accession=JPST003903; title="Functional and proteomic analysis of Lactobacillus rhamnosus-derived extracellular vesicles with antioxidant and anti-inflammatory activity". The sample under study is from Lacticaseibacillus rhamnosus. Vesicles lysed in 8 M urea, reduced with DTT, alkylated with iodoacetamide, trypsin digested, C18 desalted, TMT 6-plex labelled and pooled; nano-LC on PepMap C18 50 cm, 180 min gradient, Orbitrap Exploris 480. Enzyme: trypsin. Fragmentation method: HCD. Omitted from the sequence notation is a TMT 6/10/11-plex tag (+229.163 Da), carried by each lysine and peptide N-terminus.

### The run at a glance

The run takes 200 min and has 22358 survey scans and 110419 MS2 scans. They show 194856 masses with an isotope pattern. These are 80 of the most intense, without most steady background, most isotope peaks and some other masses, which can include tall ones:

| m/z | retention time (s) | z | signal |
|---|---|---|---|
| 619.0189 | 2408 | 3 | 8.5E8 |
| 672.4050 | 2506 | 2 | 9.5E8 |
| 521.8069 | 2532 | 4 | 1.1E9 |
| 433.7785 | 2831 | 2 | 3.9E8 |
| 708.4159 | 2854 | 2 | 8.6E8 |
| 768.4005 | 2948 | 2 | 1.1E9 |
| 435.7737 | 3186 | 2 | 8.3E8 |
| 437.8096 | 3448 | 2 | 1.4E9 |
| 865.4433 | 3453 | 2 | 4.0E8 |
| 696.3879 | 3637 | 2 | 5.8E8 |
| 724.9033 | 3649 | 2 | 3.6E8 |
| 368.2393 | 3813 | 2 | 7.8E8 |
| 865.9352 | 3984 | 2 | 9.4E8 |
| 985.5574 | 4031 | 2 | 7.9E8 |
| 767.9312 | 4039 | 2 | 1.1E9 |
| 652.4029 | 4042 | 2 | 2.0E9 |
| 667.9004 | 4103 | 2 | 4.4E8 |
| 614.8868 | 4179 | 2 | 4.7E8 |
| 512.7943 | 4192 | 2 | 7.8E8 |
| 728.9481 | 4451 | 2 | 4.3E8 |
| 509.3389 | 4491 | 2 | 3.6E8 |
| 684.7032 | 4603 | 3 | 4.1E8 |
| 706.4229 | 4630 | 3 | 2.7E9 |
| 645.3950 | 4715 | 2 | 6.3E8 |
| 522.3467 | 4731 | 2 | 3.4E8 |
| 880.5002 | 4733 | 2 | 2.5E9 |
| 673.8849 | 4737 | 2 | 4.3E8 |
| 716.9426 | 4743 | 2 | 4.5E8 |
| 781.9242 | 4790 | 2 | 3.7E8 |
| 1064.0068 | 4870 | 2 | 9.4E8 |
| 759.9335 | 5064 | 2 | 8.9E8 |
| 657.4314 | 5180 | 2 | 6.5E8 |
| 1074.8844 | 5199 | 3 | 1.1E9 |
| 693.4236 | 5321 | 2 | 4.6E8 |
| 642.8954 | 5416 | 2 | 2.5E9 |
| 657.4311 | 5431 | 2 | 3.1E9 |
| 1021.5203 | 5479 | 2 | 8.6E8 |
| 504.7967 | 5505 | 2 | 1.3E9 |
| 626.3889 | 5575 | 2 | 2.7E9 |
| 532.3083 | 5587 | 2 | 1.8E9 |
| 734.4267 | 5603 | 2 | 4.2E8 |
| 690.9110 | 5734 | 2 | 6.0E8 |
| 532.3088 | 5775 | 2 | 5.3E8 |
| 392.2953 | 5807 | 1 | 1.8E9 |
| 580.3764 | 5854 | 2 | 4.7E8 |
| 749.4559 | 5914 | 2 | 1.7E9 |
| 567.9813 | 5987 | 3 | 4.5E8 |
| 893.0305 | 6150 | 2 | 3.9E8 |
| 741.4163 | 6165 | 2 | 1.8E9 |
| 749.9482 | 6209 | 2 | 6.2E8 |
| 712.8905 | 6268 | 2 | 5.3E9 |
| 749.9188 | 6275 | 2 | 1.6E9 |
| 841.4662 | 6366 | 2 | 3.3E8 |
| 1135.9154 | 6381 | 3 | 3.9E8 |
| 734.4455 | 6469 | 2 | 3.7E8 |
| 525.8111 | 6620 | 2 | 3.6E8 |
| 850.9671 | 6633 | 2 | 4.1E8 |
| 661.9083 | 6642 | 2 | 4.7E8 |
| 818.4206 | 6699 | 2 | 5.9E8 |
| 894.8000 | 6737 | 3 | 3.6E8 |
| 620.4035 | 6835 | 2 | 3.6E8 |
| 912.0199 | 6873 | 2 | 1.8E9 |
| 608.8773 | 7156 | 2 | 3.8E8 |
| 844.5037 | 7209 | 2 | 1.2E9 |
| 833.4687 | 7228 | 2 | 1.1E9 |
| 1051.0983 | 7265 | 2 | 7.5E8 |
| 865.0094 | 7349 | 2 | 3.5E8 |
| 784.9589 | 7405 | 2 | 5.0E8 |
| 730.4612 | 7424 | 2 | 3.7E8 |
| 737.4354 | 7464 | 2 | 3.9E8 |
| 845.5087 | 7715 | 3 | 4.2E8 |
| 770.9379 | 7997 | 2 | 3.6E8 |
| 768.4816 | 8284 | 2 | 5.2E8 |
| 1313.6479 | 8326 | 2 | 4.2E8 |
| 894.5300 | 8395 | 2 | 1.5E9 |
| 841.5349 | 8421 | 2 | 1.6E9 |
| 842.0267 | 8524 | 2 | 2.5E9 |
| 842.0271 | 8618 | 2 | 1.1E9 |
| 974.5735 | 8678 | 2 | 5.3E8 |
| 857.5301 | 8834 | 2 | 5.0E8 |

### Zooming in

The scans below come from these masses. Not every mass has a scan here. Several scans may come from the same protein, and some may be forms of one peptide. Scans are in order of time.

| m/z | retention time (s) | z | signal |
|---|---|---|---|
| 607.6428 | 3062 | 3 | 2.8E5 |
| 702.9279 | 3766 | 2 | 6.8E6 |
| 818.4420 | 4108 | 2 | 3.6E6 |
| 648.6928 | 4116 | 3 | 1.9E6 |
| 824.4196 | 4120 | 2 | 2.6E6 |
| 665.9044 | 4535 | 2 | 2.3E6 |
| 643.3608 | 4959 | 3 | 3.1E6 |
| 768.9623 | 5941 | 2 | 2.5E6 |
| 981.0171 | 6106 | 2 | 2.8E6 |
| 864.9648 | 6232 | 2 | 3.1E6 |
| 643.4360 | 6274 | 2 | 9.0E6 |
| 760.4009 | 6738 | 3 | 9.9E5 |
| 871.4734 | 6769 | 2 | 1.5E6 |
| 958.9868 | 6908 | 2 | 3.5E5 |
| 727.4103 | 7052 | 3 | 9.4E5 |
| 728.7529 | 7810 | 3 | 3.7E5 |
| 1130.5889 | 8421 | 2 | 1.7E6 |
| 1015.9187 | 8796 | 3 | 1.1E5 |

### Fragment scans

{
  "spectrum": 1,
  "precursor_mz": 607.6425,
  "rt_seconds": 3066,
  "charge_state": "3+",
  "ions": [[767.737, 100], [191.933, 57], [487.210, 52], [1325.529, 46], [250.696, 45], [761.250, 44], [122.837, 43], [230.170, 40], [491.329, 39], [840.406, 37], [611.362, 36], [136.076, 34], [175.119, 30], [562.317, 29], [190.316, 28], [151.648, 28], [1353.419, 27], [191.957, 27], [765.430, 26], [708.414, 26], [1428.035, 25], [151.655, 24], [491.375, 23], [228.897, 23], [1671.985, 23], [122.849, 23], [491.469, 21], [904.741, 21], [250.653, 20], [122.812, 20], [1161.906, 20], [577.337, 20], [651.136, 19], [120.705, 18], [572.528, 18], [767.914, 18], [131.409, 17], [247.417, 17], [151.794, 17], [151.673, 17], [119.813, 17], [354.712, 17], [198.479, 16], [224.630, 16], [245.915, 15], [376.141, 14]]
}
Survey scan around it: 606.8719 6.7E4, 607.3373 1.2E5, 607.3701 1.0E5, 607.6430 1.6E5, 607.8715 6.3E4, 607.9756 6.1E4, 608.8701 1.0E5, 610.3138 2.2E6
Candidates: unidentified

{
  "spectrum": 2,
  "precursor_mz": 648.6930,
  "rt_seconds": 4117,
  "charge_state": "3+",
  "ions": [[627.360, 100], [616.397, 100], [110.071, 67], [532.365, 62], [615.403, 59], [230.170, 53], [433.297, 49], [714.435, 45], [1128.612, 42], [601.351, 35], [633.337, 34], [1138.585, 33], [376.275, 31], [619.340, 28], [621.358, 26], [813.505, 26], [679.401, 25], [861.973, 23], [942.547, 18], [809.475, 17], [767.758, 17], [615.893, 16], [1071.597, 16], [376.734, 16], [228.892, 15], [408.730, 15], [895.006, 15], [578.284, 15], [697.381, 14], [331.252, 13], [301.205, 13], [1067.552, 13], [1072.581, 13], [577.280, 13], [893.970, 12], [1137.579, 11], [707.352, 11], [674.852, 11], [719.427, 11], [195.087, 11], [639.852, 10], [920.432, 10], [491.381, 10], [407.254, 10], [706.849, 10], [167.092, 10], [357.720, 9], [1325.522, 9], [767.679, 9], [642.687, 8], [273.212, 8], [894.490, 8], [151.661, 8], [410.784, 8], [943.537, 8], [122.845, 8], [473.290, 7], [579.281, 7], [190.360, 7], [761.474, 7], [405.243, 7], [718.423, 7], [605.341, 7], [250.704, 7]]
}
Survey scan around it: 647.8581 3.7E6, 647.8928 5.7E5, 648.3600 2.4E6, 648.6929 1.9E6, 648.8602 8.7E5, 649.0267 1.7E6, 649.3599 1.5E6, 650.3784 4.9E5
Candidates:
- AATQLVEEGHM(ox)VGK - high, 99%
Matched peaks: 376.275 -> y1; 433.297 -> y2; 532.365 -> y3; 679.401 -> y4; 408.730 -> y5++; 301.205 -> b1; 473.290 -> b3; 601.351 -> b4; 714.435 -> b5; 813.505 -> b6; 942.547 -> b7; 1071.597 -> b8; 1128.612 -> b9; 633.337 -> b10++; 706.849 -> b11++; 615.403 -> y4-CH4SO; 376.734 -> y5-CH4SO++; 273.212 -> a1; 627.360 -> parent-CH4SO+++; 642.687 -> parent-H2O+++; 110.071 -> immonium H; 230.170 -> intact tag; 707.352 -> b11++ 13C

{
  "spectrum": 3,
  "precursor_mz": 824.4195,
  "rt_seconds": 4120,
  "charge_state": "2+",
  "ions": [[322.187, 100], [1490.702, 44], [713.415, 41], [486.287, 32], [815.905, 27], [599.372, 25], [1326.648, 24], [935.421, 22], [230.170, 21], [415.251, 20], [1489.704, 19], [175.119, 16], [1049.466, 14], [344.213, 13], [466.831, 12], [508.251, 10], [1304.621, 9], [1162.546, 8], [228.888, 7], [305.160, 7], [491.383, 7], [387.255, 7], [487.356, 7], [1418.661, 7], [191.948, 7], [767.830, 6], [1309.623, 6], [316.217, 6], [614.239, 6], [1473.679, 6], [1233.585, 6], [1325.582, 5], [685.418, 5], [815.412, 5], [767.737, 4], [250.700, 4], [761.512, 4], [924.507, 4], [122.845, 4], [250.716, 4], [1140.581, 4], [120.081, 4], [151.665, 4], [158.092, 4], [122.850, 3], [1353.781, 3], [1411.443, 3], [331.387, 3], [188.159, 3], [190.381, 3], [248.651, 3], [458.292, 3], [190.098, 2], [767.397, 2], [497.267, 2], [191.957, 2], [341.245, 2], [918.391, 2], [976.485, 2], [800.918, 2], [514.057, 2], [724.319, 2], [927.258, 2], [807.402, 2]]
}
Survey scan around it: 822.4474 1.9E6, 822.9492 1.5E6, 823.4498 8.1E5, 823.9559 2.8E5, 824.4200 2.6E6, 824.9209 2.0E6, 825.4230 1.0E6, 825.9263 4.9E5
Candidates:
- NAALNPNSEADFR - high, 99%
Matched peaks: 175.119 -> y1; 322.187 -> y2; 508.251 -> y4; 724.319 -> y6; 935.421 -> y8; 1049.466 -> y9; 1162.546 -> y10; 1233.585 -> y11; 1304.621 -> y12; 344.213 -> b1; 415.251 -> b2; 486.287 -> b3; 599.372 -> b4; 713.415 -> b5; 924.507 -> b7; 1140.581 -> b9; 1326.648 -> b11; 158.092 -> y1-NH3; 305.160 -> y2-NH3; 918.391 -> y8-NH3; 1309.623 -> b11-NH3; 316.217 -> a1; 387.255 -> a2; 458.292 -> a3; 685.418 -> a5; 815.412 -> parent-H2O++; 815.905 -> parent-NH3++; 614.239 -> int(PNSEAD); 120.081 -> immonium F; 230.170 -> intact tag

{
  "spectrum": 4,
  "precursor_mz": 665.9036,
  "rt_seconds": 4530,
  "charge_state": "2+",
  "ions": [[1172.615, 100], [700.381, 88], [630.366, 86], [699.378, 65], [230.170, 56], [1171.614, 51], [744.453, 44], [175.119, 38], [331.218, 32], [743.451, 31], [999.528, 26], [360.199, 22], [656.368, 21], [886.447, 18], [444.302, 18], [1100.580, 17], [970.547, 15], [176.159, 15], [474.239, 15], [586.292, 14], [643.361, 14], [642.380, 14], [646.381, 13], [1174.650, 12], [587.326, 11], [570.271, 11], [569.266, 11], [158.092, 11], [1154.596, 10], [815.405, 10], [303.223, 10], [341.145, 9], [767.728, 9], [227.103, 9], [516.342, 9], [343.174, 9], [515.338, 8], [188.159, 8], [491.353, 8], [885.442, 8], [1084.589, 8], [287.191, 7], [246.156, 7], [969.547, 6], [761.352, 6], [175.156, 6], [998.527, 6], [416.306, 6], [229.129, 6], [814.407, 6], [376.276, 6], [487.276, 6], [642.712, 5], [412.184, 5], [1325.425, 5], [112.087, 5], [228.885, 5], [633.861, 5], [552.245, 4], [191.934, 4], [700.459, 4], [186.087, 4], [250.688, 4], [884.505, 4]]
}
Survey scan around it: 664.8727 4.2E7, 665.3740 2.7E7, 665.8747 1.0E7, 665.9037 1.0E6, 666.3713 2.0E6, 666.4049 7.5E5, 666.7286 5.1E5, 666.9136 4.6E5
Candidates:
- DELPATVK - fairly high, 90%
Matched peaks: 376.276 -> y1; 474.239 -> b2; 587.326 -> b3; 230.170 -> intact tag

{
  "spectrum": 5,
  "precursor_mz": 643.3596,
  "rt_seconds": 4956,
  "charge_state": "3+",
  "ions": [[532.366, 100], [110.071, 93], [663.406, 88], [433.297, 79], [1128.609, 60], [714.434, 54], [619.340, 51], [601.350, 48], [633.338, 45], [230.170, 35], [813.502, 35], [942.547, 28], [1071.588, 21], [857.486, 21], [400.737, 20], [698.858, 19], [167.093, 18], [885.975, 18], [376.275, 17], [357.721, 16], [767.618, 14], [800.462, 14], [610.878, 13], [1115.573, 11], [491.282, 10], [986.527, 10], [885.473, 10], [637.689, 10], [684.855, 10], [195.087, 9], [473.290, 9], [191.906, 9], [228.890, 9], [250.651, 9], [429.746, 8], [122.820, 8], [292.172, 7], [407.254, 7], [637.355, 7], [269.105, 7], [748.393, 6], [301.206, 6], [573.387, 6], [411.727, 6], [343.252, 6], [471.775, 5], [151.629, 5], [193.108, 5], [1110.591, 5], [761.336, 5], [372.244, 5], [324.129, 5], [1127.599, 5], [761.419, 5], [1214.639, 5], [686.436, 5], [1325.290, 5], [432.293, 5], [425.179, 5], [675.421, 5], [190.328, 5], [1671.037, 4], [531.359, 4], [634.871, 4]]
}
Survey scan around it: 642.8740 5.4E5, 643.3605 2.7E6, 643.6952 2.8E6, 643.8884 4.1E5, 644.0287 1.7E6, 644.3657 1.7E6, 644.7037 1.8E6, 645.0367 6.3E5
Relative to scan 2, the neutral mass is about 16.00 Da lighter. Recurring here: scan 2's b6, b7, b8, b9, b10++, y1, y2 and y3. Moved by the same mass, divided by the ion's charge: that scan's b11++ to 698.858, y4 to 663.406, y5++ to 400.737.
Candidates:
- AATQLVEEGHMVGK - high, 99%
Matched peaks: 376.275 -> y1; 433.297 -> y2; 532.366 -> y3; 663.406 -> y4; 800.462 -> y5; 400.737 -> y5++; 857.486 -> y6; 986.527 -> y7; 1115.573 -> y8; 1214.639 -> y9; 301.206 -> b1; 372.244 -> b2; 473.290 -> b3; 601.350 -> b4; 714.434 -> b5; 813.502 -> b6; 942.547 -> b7; 1071.588 -> b8; 1128.609 -> b9; 633.338 -> b10++; 698.858 -> b11++; 748.393 -> b12++; 1110.591 -> b9-H2O; 686.436 -> a5; 637.355 -> parent-H2O+++; 637.689 -> parent-NH3+++; 167.093 -> int(GH-CO); 195.087 -> int(GH); 269.105 -> int(HM); 324.129 -> int(EGH); 110.071 -> immonium H; 230.170 -> intact tag

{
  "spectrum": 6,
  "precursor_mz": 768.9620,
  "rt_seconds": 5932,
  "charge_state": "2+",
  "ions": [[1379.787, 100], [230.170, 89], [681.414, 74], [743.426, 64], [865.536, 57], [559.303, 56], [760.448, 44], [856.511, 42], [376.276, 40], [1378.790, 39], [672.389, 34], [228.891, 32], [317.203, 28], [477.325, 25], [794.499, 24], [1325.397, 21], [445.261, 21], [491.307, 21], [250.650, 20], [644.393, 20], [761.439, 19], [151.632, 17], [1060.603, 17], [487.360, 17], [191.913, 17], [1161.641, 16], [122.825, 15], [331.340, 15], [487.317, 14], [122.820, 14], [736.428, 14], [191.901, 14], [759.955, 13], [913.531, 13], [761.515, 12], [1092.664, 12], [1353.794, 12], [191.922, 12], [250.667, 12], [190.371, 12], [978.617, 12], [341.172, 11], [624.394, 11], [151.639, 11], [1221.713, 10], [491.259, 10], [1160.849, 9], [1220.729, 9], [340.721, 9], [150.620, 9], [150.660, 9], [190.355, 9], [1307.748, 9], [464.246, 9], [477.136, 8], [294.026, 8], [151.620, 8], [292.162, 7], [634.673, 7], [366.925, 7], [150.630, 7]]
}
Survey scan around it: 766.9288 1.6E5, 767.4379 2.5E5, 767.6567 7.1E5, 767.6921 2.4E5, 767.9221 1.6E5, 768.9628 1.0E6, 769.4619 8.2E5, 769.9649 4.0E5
Candidates:
- SQNIAIGFTK - high, 99%
Matched peaks: 376.276 -> y1; 477.325 -> y2; 624.394 -> y3; 681.414 -> y4; 794.499 -> y5; 865.536 -> y6; 978.617 -> y7; 1092.664 -> y8; 1220.729 -> y9; 317.203 -> b1; 445.261 -> b2; 559.303 -> b3; 672.389 -> b4; 743.426 -> b5; 856.511 -> b6; 913.531 -> b7; 1060.603 -> b8; 1161.641 -> b9; 644.393 -> a4; 759.955 -> parent-H2O++; 760.448 -> parent-NH3++; 230.170 -> intact tag

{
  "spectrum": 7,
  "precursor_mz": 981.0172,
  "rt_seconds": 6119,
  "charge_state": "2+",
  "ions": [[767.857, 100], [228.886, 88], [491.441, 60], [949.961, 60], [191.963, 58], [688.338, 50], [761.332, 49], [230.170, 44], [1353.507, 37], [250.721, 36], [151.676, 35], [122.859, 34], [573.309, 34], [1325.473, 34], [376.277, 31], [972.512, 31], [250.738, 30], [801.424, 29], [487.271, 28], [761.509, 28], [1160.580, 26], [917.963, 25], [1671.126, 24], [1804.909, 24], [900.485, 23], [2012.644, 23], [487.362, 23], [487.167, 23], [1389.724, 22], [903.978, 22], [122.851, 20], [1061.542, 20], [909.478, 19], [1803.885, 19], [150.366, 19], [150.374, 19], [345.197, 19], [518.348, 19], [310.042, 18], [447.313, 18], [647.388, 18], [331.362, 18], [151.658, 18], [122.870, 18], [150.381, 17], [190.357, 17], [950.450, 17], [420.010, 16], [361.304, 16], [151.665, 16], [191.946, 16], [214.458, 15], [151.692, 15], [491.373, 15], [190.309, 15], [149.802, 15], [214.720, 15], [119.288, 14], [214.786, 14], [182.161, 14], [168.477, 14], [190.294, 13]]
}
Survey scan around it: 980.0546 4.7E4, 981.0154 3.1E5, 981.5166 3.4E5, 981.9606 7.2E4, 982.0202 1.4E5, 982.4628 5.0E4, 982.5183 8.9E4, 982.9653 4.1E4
Candidates:
- DIDDLVANNDEAAK - high, 99%
Matched peaks: 376.277 -> y1; 447.313 -> y2; 518.348 -> y3; 647.388 -> y4; 1061.542 -> y8; 345.197 -> b1; 573.309 -> b3; 688.338 -> b4; 801.424 -> b5; 900.485 -> b6; 972.512 -> parent-NH3++; 230.170 -> intact tag

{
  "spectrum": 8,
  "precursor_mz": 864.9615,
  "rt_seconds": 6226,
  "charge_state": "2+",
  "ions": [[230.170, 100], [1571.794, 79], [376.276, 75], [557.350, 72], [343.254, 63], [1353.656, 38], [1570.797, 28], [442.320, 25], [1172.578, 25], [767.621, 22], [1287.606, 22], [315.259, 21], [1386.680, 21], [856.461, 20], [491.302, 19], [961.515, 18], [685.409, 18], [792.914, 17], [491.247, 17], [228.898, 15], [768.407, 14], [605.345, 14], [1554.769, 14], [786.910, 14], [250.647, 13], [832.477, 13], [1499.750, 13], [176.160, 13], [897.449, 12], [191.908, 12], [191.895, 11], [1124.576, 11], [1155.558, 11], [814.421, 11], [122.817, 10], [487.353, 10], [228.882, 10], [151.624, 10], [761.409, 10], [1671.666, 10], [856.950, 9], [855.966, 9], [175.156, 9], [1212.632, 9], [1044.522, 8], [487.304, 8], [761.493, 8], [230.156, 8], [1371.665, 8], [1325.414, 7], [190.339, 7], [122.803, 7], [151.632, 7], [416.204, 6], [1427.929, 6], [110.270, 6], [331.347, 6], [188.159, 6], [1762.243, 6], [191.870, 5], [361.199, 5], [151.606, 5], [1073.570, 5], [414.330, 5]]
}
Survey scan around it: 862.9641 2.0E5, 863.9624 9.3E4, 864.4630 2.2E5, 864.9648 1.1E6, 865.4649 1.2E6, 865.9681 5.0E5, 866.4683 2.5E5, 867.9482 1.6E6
Candidates:
- LVDQFEYNDK - high, 99%
Matched peaks: 376.276 -> y1; 491.302 -> y2; 605.345 -> y3; 768.407 -> y4; 897.449 -> y5; 1044.522 -> y6; 1172.578 -> y7; 1287.606 -> y8; 1386.680 -> y9; 343.254 -> b1; 442.320 -> b2; 557.350 -> b3; 685.409 -> b4; 832.477 -> b5; 961.515 -> b6; 1124.576 -> b7; 1353.656 -> b9; 1155.558 -> y7-NH3; 315.259 -> a1; 414.330 -> a2; 855.966 -> parent-H2O++; 856.461 -> parent-NH3++; 230.170 -> intact tag

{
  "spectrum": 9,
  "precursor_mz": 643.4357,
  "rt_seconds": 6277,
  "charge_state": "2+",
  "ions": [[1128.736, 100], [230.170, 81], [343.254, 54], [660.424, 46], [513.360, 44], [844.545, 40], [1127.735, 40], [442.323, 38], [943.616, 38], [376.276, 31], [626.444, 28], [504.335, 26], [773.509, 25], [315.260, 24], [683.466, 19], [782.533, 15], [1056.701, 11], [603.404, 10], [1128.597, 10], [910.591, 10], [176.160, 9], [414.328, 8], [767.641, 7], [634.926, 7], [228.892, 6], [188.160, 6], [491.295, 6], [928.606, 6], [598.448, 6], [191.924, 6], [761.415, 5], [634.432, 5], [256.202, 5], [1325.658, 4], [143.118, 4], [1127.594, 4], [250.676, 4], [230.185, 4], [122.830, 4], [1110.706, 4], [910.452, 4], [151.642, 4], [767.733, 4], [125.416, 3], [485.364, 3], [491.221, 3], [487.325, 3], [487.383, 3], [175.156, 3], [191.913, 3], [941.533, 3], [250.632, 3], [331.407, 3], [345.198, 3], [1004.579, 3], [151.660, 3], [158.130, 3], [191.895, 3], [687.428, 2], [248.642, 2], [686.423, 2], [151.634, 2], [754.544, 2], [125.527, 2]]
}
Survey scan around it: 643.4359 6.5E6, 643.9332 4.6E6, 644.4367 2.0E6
Candidates:
- LVALGVQK - high, 99%
Matched peaks: 376.276 -> y1; 504.335 -> y2; 603.404 -> y3; 660.424 -> y4; 773.509 -> y5; 844.545 -> y6; 943.616 -> y7; 343.254 -> b1; 442.323 -> b2; 513.360 -> b3; 626.444 -> b4; 683.466 -> b5; 782.533 -> b6; 910.591 -> b7; 315.260 -> a1; 414.328 -> a2; 485.364 -> a3; 598.448 -> a4; 754.544 -> a6; 634.432 -> parent-H2O++; 634.926 -> parent-NH3++; 230.170 -> intact tag

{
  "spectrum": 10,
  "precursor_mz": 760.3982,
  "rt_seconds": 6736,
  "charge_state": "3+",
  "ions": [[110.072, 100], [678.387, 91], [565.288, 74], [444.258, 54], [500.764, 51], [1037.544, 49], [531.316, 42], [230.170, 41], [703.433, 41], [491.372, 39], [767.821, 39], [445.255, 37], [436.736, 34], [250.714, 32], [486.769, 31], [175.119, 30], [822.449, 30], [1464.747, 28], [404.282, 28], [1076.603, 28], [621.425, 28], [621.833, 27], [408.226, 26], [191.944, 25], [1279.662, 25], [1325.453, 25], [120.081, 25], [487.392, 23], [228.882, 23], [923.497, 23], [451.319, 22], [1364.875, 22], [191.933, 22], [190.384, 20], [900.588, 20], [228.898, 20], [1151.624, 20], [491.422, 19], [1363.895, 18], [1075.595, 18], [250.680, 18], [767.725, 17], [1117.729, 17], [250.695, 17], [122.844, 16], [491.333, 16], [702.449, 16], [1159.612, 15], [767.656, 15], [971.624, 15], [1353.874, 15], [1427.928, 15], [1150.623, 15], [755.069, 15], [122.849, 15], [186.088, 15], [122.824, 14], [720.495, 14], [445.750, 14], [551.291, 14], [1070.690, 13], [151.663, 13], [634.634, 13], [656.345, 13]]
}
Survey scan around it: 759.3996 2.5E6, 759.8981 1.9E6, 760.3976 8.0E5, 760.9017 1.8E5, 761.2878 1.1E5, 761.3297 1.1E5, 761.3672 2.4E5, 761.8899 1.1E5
Candidates:
- AVMFHGQELNTTTFNLAR - high, 99%
Matched peaks: 175.119 -> y1; 822.449 -> y7; 923.497 -> y8; 1037.544 -> y9; 1150.623 -> y10; 1279.662 -> y11; 1464.747 -> y13; 531.316 -> b3; 678.387 -> b4; 408.226 -> b5++; 436.736 -> b6++; 500.764 -> b7++; 565.288 -> b8++; 621.833 -> b9++; 110.072 -> immonium H; 120.081 -> immonium F; 230.170 -> intact tag; 1151.624 -> y10 13C

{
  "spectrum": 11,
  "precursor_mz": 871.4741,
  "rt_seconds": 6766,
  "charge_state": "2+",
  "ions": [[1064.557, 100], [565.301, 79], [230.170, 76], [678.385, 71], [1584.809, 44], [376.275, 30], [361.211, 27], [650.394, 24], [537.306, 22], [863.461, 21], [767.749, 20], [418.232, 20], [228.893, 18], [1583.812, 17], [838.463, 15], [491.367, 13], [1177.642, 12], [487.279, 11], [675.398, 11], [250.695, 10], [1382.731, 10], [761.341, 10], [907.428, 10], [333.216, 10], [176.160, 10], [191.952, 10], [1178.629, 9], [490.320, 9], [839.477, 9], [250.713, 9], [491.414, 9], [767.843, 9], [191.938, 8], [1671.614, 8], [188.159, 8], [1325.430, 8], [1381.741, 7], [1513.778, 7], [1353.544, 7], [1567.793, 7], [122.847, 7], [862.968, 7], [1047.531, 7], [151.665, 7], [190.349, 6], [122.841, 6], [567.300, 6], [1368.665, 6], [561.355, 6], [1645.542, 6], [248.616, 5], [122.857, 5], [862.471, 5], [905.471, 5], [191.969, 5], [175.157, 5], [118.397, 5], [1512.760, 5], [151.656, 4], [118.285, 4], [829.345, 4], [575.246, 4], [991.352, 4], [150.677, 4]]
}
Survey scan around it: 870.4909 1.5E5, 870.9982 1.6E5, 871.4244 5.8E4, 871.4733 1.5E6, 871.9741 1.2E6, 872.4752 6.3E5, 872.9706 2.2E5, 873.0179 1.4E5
Candidates:
- MGFIPEYNANK - high, 99%
Matched peaks: 376.275 -> y1; 490.320 -> y2; 561.355 -> y3; 675.398 -> y4; 838.463 -> y5; 1064.557 -> y7; 1177.642 -> y8; 1381.741 -> y10; 361.211 -> b1; 418.232 -> b2; 565.301 -> b3; 678.385 -> b4; 1047.531 -> y7-NH3; 333.216 -> a1; 537.306 -> a3; 650.394 -> a4; 862.471 -> parent-H2O++; 575.246 -> int(PEYNA); 230.170 -> intact tag; 862.968 -> parent-H2O++ 13C

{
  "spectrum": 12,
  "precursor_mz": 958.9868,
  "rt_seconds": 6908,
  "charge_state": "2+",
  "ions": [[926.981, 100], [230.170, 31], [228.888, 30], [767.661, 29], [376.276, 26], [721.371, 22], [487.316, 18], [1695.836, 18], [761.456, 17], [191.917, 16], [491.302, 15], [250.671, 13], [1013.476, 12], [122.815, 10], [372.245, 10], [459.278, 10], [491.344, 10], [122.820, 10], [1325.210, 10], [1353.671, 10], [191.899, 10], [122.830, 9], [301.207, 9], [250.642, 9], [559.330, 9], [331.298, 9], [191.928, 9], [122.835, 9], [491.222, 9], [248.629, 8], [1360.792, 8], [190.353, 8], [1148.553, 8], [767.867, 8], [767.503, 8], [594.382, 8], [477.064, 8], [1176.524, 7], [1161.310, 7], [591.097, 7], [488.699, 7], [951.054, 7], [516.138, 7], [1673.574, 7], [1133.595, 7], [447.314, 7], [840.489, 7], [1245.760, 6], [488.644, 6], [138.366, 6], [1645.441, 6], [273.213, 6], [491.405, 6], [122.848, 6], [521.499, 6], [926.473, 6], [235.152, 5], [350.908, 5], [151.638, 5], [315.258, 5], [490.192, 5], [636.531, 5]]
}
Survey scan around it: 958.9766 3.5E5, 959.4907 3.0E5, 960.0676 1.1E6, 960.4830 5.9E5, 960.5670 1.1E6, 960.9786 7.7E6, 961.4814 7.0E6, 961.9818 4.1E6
Candidates:
- AASFDYEYM(ox)FAK - fairly high, 90%
Matched peaks: 376.276 -> y1; 447.314 -> y2; 594.382 -> y3; 301.207 -> b1; 372.245 -> b2; 459.278 -> b3; 721.371 -> b5; 1013.476 -> b7; 840.489 -> y5-CH4SO; 273.213 -> a1; 926.981 -> parent-CH4SO++; 230.170 -> intact tag

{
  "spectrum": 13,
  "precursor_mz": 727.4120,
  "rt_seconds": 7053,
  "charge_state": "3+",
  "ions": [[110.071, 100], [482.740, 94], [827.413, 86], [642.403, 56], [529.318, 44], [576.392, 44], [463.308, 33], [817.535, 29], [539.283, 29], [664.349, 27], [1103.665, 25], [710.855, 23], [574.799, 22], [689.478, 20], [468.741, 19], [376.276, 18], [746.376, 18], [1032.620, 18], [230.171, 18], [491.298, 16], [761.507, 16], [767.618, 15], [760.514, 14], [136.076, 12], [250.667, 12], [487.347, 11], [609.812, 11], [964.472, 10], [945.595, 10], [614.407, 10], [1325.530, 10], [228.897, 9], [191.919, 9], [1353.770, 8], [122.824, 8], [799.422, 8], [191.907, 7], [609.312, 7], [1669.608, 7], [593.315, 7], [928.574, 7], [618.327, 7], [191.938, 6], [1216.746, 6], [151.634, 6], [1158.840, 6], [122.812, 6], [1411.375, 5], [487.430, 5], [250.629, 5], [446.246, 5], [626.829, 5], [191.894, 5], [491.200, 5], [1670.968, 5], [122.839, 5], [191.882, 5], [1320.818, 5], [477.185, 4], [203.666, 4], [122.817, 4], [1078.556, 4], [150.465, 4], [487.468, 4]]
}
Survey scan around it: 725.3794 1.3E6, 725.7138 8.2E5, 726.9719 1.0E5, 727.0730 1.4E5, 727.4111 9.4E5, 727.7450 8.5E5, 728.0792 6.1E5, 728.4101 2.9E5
Candidates:
- TDFAYHIASQGAILSK - high, 99%
Matched peaks: 376.276 -> y1; 463.308 -> y2; 576.392 -> y3; 689.478 -> y4; 760.514 -> y5; 817.535 -> y6; 945.595 -> y7; 1032.620 -> y8; 1103.665 -> y9; 1216.746 -> y10; 446.246 -> b2; 593.315 -> b3; 664.349 -> b4; 827.413 -> b5; 964.472 -> b6; 482.740 -> b6++; 539.283 -> b7++; 574.799 -> b8++; 710.855 -> b11++; 746.376 -> b12++; 928.574 -> y7-NH3; 609.312 -> b9-H2O++; 799.422 -> a5; 110.071 -> immonium H; 136.076 -> immonium Y; 230.171 -> intact tag; 609.812 -> b9-H2O++ 13C

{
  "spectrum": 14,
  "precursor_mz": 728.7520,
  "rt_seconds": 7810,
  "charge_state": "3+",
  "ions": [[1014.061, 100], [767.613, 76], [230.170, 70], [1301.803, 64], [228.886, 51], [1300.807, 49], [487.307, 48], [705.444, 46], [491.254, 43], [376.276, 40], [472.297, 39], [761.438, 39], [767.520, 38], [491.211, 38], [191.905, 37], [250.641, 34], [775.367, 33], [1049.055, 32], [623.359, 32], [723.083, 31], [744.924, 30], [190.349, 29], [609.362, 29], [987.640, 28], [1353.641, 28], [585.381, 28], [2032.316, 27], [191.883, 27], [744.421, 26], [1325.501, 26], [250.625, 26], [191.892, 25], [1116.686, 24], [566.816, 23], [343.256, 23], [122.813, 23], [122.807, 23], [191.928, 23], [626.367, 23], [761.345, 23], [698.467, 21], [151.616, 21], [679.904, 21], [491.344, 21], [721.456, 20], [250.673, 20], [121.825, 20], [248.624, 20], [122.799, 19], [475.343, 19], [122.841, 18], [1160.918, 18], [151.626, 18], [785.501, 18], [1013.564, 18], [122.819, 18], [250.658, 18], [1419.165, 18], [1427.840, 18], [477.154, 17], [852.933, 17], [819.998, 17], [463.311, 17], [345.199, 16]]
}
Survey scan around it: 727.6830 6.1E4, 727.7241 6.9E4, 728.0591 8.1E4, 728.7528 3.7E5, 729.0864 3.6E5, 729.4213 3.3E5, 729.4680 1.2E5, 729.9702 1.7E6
Candidates:
- DSDIDKIIEAYSK - high, 99%
Matched peaks: 376.276 -> y1; 463.311 -> y2; 626.367 -> y3; 705.444 -> y8++; 345.199 -> b1; 775.367 -> b5; 566.816 -> b6++; 623.359 -> b7++; 679.904 -> b8++; 744.421 -> b9++; 723.083 -> parent-NH3+++; 230.170 -> intact tag; 744.924 -> b9++ 13C

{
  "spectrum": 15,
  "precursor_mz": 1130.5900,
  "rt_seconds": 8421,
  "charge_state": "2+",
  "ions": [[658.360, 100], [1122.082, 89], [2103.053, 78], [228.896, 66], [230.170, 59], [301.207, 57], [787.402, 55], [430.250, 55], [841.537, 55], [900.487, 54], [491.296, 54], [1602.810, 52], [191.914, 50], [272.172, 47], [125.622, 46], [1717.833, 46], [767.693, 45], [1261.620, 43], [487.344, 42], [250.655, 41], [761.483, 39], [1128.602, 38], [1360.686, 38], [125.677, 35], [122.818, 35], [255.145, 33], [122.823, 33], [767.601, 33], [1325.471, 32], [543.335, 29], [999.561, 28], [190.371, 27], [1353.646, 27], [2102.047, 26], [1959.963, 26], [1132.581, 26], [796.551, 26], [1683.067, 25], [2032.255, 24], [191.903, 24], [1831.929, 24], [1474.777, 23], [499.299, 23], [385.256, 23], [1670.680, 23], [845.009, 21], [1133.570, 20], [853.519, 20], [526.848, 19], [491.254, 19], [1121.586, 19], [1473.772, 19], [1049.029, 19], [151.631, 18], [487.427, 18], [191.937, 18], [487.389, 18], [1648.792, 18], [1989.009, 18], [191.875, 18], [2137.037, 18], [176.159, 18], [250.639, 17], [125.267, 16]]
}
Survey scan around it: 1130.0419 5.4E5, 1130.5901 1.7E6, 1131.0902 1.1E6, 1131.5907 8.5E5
Candidates:
- AELDEIVENEYNLNIPR - high, 99%
Matched peaks: 272.172 -> y2; 385.256 -> y3; 499.299 -> y4; 1132.581 -> y9; 1261.620 -> y10; 1360.686 -> y11; 1473.772 -> y12; 1602.810 -> y13; 1717.833 -> y14; 1959.963 -> y16; 301.207 -> b1; 430.250 -> b2; 543.335 -> b3; 658.360 -> b4; 787.402 -> b5; 900.487 -> b6; 999.561 -> b7; 1128.602 -> b8; 1648.792 -> b12; 1989.009 -> b15; 255.145 -> y2-NH3; 1121.586 -> parent-H2O++; 1122.082 -> parent-NH3++; 230.170 -> intact tag; 1474.777 -> y12 13C

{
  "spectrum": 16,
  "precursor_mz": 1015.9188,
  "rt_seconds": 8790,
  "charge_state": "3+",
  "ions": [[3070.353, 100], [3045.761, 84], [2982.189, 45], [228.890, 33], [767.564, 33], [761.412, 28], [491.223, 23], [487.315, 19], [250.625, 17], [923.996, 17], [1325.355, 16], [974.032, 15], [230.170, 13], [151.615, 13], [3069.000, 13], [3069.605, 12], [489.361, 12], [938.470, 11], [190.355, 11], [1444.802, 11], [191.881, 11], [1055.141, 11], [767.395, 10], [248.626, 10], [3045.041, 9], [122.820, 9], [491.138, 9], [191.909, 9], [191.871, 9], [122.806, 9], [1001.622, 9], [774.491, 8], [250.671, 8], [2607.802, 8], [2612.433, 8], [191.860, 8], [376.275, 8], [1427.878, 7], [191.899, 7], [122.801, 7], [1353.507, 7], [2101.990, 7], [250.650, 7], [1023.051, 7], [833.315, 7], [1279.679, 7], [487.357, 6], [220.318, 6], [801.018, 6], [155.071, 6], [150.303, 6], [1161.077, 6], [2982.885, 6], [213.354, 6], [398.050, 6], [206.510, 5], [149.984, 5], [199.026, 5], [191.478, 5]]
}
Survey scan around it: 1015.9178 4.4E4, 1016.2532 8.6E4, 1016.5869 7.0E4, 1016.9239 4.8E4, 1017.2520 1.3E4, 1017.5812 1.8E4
Candidates:
- YVDTTEPEKPIDVVQVVADIK - fairly high, 90%
Matched peaks: 376.275 -> y1; 489.361 -> y2; 774.491 -> y5; 1001.622 -> y7; 1427.878 -> y11; 938.470 -> b6; 761.412 -> b9++; 923.996 -> b12++; 1023.051 -> b14++; 230.170 -> intact tag

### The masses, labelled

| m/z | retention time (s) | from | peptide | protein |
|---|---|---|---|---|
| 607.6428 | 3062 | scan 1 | not assigned | - |
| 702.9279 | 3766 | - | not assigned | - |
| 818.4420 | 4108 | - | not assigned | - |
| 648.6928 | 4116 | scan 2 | AATQLVEEGHM(ox)VGK | NADPH:quinone reductase (A0A508YPS6) |
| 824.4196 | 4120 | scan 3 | NAALNPNSEADFR | site-specific DNA-methyltransferase (adenine-specific) (A0AAX0JZ31) |
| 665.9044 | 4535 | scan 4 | DELPATVK | site-specific DNA-methyltransferase (adenine-specific) (A0AAX0JZ31) |
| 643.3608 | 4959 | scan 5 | AATQLVEEGHMVGK | NADPH:quinone reductase (A0A508YPS6) |
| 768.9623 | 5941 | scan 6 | SQNIAIGFTK | NADPH:quinone reductase (A0A508YPS6) |
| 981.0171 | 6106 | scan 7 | DIDDLVANNDEAAK | site-specific DNA-methyltransferase (adenine-specific) (A0AAX0JZ31) |
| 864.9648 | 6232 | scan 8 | LVDQFEYNDK | site-specific DNA-methyltransferase (adenine-specific) (A0AAX0JZ31) |
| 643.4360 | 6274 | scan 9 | LVALGVQK | site-specific DNA-methyltransferase (adenine-specific) (A0AAX0JZ31) |
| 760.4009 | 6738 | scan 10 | AVMFHGQELNTTTFNLAR | site-specific DNA-methyltransferase (adenine-specific) (A0AAX0JZ31) |
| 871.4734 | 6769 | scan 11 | MGFIPEYNANK | NADPH:quinone reductase (A0A508YPS6) |
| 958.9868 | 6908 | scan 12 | AASFDYEYM(ox)FAK | NADPH:quinone reductase (A0A508YPS6) |
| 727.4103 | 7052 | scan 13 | TDFAYHIASQGAILSK | NADPH:quinone reductase (A0A508YPS6) |
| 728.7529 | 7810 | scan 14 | DSDIDKIIEAYSK | site-specific DNA-methyltransferase (adenine-specific) (A0AAX0JZ31) |
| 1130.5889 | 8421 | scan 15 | AELDEIVENEYNLNIPR | site-specific DNA-methyltransferase (adenine-specific) (A0AAX0JZ31) |
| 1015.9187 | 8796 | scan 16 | YVDTTEPEKPIDVVQVVADIK | site-specific DNA-methyltransferase (adenine-specific) (A0AAX0JZ31) |

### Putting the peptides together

- Scans 2, 5, 6, 11, 12 and 13: 5 peptides of NADPH:quinone reductase (BWR10_03280, A0A508YPS6). These scans cover residues 2-11, 142-152, 264-291 and 319-332 of its 341 residues.
- Scans 3, 4, 7, 8, 9, 10, 14, 15 and 16: 9 peptides of site-specific DNA-methyltransferase (adenine-specific) (BWR10_10020, A0AAX0JZ31). These scans cover residues 127-139, 169-178, 219-226, 249-274, 448-460, 471-508 and 524-537 of its 549 residues.